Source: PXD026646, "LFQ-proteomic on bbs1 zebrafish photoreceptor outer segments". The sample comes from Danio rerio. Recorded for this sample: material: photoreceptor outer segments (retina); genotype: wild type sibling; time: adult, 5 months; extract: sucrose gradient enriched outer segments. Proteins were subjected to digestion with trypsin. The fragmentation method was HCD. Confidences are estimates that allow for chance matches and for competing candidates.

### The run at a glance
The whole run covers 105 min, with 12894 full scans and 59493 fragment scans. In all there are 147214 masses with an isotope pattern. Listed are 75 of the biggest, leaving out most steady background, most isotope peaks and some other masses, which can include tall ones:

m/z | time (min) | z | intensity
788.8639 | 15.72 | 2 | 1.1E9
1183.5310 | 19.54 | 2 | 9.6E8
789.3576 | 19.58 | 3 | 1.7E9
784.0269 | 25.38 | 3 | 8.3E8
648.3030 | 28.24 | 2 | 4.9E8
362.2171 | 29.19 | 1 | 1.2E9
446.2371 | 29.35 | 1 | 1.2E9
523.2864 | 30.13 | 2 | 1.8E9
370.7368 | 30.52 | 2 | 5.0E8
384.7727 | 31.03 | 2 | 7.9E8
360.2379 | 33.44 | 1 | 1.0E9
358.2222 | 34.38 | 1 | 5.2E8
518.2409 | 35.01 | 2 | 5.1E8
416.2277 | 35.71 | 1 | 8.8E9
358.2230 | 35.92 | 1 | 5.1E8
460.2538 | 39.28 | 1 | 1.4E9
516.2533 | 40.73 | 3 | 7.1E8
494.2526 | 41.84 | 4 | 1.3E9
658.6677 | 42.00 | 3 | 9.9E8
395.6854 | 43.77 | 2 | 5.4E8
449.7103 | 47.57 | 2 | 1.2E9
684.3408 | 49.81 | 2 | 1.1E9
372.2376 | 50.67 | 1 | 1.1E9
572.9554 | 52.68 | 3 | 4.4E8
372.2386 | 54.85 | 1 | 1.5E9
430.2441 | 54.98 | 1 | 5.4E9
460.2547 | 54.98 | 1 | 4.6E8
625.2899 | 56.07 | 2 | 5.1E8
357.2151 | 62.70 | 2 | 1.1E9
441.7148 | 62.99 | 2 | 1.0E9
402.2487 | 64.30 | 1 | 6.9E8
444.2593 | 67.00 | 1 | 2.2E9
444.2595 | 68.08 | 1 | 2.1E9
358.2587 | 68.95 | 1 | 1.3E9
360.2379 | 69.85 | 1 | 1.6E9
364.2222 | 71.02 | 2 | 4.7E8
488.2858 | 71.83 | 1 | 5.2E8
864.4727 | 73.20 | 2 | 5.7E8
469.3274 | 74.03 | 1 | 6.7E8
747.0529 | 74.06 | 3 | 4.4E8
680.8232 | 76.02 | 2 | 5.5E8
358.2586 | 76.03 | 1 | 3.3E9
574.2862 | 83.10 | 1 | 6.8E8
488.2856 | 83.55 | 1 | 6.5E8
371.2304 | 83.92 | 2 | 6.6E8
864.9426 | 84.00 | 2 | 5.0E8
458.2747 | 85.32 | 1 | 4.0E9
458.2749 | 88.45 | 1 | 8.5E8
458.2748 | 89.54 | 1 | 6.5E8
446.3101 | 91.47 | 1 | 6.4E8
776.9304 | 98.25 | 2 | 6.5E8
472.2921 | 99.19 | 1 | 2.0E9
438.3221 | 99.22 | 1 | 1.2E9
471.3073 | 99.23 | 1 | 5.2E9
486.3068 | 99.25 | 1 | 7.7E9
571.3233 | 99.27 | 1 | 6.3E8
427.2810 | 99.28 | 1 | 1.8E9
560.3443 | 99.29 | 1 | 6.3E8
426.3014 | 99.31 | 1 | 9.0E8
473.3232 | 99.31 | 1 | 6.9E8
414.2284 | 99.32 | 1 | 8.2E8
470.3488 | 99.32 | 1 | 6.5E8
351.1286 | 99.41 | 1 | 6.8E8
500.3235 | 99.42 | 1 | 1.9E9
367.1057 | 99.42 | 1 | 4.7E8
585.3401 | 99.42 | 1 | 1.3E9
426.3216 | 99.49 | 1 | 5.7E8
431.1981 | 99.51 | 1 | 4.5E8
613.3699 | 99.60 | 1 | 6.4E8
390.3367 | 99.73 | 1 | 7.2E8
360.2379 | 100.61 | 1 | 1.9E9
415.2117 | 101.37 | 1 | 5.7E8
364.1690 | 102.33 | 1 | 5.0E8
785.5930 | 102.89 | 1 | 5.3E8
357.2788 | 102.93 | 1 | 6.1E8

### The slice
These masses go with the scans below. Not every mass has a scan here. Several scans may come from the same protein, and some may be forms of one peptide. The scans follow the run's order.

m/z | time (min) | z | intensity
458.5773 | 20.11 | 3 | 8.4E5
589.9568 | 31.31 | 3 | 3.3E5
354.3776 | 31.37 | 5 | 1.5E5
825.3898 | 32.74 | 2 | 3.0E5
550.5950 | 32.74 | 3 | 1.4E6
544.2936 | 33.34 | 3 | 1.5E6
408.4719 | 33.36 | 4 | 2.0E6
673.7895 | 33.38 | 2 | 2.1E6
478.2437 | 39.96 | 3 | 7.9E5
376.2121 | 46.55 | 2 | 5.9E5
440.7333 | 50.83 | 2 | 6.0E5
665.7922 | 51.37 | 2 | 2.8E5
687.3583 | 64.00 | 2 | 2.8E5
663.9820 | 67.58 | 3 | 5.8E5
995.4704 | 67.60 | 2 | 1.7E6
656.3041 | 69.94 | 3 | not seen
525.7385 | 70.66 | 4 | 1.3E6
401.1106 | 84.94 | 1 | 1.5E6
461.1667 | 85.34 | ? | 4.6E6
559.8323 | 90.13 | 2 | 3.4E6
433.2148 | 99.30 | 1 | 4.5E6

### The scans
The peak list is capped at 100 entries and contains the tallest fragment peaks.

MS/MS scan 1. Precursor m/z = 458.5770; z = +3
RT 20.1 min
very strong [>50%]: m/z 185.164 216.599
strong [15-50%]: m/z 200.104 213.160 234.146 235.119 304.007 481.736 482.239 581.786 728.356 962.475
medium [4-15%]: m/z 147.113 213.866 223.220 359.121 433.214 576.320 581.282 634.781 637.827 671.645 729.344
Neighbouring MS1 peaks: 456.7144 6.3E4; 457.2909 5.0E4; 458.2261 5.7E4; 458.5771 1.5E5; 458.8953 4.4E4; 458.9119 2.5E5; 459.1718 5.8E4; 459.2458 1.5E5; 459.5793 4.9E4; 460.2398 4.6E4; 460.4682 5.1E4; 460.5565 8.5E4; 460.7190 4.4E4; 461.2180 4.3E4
Peptide call: VLAQPHHELDSK, probability 99%
Matched peaks: y1 147.113 | a2 185.164 | internal-AQ 200.104 | b2 213.160 | y2 234.146 | internal-PH 235.119 | y7²⁺ 433.214 | y8²⁺ 481.736 | y8²⁺+i 482.239 | y10²⁺ 581.282 | y10²⁺+i 581.786 | y11²⁺ 637.827 | y6 728.356 | y8 962.475

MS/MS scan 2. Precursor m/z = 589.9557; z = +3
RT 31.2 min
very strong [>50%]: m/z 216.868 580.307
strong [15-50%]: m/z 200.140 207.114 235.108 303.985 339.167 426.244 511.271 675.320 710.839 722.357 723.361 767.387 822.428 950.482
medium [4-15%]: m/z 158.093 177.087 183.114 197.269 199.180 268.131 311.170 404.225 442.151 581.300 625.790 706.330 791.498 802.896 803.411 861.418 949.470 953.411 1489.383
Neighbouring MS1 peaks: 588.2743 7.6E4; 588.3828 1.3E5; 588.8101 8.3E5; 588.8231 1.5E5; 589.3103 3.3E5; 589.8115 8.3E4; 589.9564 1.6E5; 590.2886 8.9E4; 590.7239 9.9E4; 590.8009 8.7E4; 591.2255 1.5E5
Peptide call: YAIAVHDHGTEYVHR, probability 90%
Matched peaks: y1-NH3 158.093 | a2 207.114 | b2 235.108 | y10²⁺ 625.790 | y11²⁺ 675.320 | y12²⁺ 710.839 | y13²⁺ 767.387 | y14²⁺ 802.896 | y7 861.418

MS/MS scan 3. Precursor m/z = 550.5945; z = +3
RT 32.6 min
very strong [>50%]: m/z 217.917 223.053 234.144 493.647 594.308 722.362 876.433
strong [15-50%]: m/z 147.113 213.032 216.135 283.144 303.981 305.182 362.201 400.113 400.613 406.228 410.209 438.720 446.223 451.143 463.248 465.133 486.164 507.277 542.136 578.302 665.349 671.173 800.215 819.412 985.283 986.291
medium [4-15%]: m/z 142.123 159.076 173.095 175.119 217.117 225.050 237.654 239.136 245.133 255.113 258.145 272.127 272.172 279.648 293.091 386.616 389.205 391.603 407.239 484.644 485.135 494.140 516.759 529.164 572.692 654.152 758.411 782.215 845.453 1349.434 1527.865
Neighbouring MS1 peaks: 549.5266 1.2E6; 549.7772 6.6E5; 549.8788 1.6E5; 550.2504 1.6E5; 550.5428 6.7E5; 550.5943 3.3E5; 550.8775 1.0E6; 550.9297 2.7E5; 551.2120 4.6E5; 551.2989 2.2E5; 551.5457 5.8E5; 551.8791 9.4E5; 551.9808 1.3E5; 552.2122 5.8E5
Peptide call: SGLEC[Carbamidomethyl]AGVGPPESHPR, probability 90%
Matched peaks: y1 175.119 | b3 258.145 | y2 272.172 | y7²⁺ 410.209 | y8²⁺ 438.720 | y10²⁺ 516.759 | y6 722.362 | y7 819.412 | y8 876.433

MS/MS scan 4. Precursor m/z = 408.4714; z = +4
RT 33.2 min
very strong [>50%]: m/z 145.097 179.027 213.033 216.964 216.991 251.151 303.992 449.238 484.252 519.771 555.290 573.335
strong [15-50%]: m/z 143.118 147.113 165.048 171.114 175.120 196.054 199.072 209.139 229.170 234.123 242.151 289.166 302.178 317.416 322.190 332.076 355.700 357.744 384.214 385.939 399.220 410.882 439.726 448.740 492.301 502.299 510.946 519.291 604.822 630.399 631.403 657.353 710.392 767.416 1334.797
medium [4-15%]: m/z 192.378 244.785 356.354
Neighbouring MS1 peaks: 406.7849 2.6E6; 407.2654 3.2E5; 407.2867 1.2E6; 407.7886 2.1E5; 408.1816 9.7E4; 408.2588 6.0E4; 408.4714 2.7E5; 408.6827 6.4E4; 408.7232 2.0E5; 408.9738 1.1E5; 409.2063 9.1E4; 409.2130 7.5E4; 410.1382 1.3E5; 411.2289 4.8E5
Peptide call: TALHVAAAEGHAEVVR, probability 99%
Matched peaks: a2 145.097 | y1 175.120 | internal-VAA 242.151 | internal-ALH 322.190 | y6²⁺ 355.700 | y7²⁺ 384.214 | y8-H2O²⁺ 439.726 | y13³⁺ 449.238 | y9²⁺ 484.252 | y4 502.299 | y10²⁺ 519.771 | y11²⁺ 555.290 | y5 573.335 | y12²⁺ 604.822 | y6 710.392 | y7 767.416

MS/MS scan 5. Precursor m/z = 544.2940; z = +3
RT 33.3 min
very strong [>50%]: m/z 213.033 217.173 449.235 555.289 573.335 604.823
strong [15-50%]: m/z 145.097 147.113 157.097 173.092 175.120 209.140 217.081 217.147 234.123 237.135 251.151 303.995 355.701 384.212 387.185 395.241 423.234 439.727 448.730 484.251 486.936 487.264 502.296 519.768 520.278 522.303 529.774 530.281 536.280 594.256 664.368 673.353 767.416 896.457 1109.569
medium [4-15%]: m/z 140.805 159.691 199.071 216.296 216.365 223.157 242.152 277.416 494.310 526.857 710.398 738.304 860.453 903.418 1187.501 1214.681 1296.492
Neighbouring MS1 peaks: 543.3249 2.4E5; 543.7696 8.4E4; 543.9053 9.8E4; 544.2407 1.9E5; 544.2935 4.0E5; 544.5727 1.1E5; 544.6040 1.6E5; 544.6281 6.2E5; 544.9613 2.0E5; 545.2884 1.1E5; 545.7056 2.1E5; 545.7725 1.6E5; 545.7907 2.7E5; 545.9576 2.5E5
Same neutral mass as scan 4, in a different charge state and at about the same time. Recurring here: scan 4's y6²⁺, y7, y7²⁺, y9²⁺, y10²⁺, y11²⁺, y12²⁺ and y13³⁺.
Peptide call: TALHVAAAEGHAEVVR, probability 99%
Matched peaks: a2 145.097 | b2 173.092 | y1 175.120 | internal-HV-CO 209.140 | internal-LH-CO 223.157 | internal-HV 237.135 | internal-VAA 242.152 | internal-LH 251.151 | y6²⁺ 355.701 | y7²⁺ 384.212 | a4 395.241 | b4 423.234 | y8-H2O²⁺ 439.727 | y8²⁺ 448.730 | y13³⁺ 449.235 | y9²⁺ 484.251 | y14³⁺ 486.936 | a5 494.310 | y4 502.296 | y10²⁺ 519.768 | b5 522.303 | b11²⁺ 529.774 | y11²⁺ 555.289 | y5 573.335 | y12²⁺ 604.823 | y13²⁺ 673.353 | y6 710.398 | y7 767.416 | y8 896.457 | y11 1109.569

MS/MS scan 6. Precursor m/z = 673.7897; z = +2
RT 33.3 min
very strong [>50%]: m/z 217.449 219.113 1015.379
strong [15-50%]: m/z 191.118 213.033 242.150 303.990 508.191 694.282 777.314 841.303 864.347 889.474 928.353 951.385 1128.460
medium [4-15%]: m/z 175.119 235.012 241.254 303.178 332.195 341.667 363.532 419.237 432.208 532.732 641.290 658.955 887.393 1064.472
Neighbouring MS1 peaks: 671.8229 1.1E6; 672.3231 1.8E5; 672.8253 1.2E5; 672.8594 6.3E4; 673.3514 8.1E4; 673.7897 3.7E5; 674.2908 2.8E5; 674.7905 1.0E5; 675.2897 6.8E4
Peptide call: FALSSM[Oxidation]DM[Oxidation]EQR, probability 99%
Matched peaks: y1 175.119 | a2 191.118 | b2 219.113 | y2 303.178 | b3 332.195 | b4 419.237 | y8²⁺ 508.191 | y5 694.282 | y6-CH4SO 777.314 | y6 841.303 | y7-CH4SO 864.347 | y7 928.353 | y8-CH4SO 951.385 | y8 1015.379 | y9-CH4SO 1064.472 | y9 1128.460

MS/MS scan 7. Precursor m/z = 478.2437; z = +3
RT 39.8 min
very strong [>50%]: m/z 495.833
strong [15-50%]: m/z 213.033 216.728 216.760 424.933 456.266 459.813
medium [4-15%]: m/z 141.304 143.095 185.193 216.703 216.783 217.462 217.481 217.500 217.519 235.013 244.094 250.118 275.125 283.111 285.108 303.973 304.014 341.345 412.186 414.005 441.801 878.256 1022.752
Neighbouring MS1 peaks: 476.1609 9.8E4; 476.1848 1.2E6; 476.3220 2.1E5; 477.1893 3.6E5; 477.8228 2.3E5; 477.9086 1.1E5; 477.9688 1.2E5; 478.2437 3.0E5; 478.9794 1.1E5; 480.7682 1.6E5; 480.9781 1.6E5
Peptide call: none found

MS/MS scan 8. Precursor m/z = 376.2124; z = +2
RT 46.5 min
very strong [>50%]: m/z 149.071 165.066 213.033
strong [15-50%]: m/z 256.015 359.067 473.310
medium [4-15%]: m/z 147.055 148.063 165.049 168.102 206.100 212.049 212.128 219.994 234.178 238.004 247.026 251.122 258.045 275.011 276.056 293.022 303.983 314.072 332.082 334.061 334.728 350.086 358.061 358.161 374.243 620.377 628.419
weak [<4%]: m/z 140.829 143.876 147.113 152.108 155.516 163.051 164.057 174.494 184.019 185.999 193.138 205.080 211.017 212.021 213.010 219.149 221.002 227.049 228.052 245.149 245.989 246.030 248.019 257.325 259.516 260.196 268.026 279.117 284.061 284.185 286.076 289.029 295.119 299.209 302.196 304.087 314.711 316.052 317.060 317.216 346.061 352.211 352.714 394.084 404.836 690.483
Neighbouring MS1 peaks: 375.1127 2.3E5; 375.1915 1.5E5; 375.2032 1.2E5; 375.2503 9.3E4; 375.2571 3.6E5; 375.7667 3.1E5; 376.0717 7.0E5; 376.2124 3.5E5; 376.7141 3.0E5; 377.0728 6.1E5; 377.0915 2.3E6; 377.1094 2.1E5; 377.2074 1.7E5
Peptide call: MFVGGIK, probability 90%
Matched peaks: y1 147.113 | a2 251.122 | y2 260.196 | b2 279.117 | y3-H2O 299.209 | y3 317.216 | y4 374.243 | y5 473.310 | y6 620.377

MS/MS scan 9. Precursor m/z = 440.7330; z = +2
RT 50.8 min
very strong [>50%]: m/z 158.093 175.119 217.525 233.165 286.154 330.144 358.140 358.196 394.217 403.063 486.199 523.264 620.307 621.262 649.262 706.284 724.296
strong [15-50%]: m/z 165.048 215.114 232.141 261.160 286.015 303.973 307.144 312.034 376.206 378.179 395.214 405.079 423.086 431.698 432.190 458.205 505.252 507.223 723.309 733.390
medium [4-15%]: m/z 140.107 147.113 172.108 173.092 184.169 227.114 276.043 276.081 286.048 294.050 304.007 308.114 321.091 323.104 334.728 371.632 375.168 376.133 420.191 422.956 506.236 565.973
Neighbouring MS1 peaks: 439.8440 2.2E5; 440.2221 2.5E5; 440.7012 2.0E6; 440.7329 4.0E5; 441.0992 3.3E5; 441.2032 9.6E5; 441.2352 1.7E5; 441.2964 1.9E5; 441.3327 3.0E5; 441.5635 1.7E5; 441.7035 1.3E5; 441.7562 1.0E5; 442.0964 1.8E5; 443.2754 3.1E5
Peptide call: FLLEAC[Carbamidomethyl]K, probability 95%
Matched peaks: y1 147.113 | a2 233.165 | b2 261.160 | y2 307.144 | y6-H2O²⁺ 358.196 | y3 378.179 | y4 507.223 | y5 620.307 | y6 733.390

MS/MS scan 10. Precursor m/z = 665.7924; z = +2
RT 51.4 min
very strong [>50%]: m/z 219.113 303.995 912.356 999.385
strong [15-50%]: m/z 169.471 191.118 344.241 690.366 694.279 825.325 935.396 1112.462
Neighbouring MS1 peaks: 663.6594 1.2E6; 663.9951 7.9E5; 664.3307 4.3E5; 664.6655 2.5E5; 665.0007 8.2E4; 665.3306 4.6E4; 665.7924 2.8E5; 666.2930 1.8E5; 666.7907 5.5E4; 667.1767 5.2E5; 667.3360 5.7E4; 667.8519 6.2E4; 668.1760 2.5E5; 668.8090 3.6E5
Compared with scan 6, the neutral mass is about 15.99 Da lighter. The peaks in common include scan 6's b2 and y5. Moved by the same mass: scan 6's y6 to 825.325, y7 to 912.356, y8 to 999.385, y9 to 1112.462.
Peptide call: FALSSMDM[Oxidation]EQR, probability 95%
Matched peaks: a2 191.118 | b2 219.113 | y5 694.279 | y6 825.325 | y7 912.356 | y8 999.385 | y9 1112.462

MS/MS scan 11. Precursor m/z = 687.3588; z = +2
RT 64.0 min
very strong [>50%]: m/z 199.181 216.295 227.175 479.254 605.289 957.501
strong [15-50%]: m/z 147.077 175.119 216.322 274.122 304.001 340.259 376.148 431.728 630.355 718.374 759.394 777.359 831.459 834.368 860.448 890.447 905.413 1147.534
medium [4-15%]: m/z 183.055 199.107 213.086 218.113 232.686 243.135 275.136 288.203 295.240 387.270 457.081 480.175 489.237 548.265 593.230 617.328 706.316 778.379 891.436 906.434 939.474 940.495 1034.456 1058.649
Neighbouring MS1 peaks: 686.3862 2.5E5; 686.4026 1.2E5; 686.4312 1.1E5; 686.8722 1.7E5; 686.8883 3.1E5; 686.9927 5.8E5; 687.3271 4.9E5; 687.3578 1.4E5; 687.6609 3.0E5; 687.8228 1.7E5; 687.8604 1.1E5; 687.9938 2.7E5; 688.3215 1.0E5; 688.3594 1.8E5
Peptide call: ILLEAQLEC[Carbamidomethyl]ER, probability 99%
Matched peaks: y1 175.119 | a2 199.181 | b2 227.175 | b3 340.259 | y4 593.230 | y5 706.316 | y6 834.368 | y7 905.413 | y8 1034.456 | y9 1147.534

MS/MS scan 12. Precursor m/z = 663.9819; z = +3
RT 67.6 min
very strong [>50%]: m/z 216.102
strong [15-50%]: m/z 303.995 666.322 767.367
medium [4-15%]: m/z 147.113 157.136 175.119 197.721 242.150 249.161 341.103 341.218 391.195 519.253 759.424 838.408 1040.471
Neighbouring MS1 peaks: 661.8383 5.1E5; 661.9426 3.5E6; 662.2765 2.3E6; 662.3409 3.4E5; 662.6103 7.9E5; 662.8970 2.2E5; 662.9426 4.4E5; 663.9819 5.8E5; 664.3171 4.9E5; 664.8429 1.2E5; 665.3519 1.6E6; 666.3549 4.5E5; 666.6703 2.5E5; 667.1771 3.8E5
Peptide call: LAGNEYVGFSNATFQSER, probability 90%
Matched peaks: a2 157.136 | y1 175.119 | b3 242.150 | y3 391.195 | y4 519.253 | y5 666.322 | y6 767.367 | y7 838.408

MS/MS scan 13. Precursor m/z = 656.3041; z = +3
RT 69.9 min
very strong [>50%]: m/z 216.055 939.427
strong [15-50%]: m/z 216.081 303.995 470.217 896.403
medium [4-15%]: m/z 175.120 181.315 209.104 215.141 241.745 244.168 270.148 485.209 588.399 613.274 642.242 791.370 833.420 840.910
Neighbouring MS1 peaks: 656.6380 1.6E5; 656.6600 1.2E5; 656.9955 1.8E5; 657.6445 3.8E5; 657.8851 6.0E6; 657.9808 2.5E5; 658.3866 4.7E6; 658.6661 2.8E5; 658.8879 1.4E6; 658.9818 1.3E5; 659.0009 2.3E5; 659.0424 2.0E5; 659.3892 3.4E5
Peptide call: AHFEQWGTLTDC[Carbamidomethyl]VVM[Oxidation]R at M+1, probability 90%
Matched peaks: y1 175.120 | b2 209.104 | b5 613.274 | y7 896.403

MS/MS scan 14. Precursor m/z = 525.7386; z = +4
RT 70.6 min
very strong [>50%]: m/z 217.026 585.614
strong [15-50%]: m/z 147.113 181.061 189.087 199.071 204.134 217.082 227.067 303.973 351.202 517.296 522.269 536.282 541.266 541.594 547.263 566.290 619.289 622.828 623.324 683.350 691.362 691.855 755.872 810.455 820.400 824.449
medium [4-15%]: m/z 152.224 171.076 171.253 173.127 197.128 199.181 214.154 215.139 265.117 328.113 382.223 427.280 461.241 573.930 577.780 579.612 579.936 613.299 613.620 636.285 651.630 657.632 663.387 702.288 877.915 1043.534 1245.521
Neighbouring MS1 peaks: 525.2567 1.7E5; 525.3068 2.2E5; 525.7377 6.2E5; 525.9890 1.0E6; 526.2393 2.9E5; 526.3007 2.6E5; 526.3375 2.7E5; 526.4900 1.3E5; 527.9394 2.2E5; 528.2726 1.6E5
Peptide call: EDTDEEHLREYFGQFGK, probability 99%
Matched peaks: y1 147.113 | y2 204.134 | a2 217.082 | b2-H2O 227.067 | b3-H2O 328.113 | y3 351.202 | y11³⁺ 461.241 | y5 536.282 | y13³⁺ 547.263 | y9²⁺ 566.290 | y14³⁺ 585.614 | y15³⁺ 619.289 | y10²⁺ 622.828 | y10²⁺+i 623.324 | y16³⁺ 657.632 | y6 683.350 | y11²⁺ 691.362 | y12²⁺ 755.872 | y13²⁺ 820.400 | y14²⁺ 877.915

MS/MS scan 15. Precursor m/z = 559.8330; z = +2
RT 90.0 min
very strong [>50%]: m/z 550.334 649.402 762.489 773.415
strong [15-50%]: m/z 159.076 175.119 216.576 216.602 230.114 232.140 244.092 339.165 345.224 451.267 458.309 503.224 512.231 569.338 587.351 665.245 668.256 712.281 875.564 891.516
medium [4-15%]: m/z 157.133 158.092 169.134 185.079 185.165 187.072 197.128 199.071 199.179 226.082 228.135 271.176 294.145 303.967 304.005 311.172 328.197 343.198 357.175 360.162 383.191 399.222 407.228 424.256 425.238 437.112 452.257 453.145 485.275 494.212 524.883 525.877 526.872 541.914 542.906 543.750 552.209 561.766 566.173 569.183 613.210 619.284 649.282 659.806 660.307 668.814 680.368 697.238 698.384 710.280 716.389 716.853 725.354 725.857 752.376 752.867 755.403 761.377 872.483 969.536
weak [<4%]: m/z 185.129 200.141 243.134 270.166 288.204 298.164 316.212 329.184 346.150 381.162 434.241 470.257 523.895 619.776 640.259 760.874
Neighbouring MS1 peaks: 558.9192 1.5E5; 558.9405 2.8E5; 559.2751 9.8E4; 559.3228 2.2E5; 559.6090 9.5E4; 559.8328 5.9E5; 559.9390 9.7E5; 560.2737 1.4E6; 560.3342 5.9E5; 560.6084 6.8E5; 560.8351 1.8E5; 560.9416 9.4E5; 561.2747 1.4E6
Peptide call: ENLLVVYLR, probability 99%
Matched peaks: y1-NH3 158.092 | y1 175.119 | b2-H2O 226.082 | b2 244.092 | y2-NH3 271.176 | y2 288.204 | a3 329.184 | b3-H2O 339.165 | b3 357.175 | y3-NH3 434.241 | y3 451.267 | b4-H2O 452.257 | b4 470.257 | y4 550.334 | b5 569.338 | y5 649.402 | y6 762.489 | y7 875.564

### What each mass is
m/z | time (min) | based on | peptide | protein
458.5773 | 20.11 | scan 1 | VLAQPHHELDSK | msi2b
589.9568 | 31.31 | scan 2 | YAIAVHDHGTEYVHR | glsa
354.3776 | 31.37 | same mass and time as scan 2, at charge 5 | YAIAVHDHGTEYVHR | glsa
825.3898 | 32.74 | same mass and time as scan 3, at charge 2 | SGLEC[Carbamidomethyl]AGVGPPESHPR | plekhb1
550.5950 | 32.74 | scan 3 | SGLEC[Carbamidomethyl]AGVGPPESHPR | plekhb1
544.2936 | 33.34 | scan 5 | TALHVAAAEGHAEVVR | glsa
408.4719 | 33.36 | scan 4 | TALHVAAAEGHAEVVR | glsa
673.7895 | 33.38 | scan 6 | FALSSM[Oxidation]DM[Oxidation]EQR | glsa
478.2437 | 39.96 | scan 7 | no label | -
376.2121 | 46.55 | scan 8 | MFVGGIK | hnrnpa1a
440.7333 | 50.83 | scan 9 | FLLEAC[Carbamidomethyl]K | glsa
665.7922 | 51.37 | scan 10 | FALSSMDM[Oxidation]EQR | glsa
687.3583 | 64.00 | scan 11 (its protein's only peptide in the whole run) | ILLEAQLEC[Carbamidomethyl]ER | nip2 (rests on one peptide)
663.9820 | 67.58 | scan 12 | LAGNEYVGFSNATFQSER | glsa
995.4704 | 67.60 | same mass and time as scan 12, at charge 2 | LAGNEYVGFSNATFQSER | glsa
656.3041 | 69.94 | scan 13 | AHFEQWGTLTDC[Carbamidomethyl]VVM[Oxidation]R at M+1 | hnrnpa1a
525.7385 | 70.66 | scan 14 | EDTDEEHLREYFGQFGK | hnrnpa1a
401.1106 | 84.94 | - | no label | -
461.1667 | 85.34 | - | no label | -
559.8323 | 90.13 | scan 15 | ENLLVVYLR | plekhb1
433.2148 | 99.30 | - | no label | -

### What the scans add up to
- Scans 2, 4, 5, 6, 9, 10 and 12: 5 peptides of glutaminase (glsa, Q1LWI2). These scans cover residues 216-230, 288-305, 495-505 and 511-533 of its 591 residues.
- Scans 3 and 15: 2 peptides of Pleckstrin homology domain-containing family B member 1 isoform 1 (plekhb1, X1WF09). These scans cover residues 59-83 of its 188 residues.
- Scans 8, 13 and 14: 3 peptides of Heterogeneous nuclear ribonucleoprotein A1a isoform X1 (hnrnpa1a, A0A8M9QHJ0). These scans cover residues 56-71 and 131-154 of its 417 residues.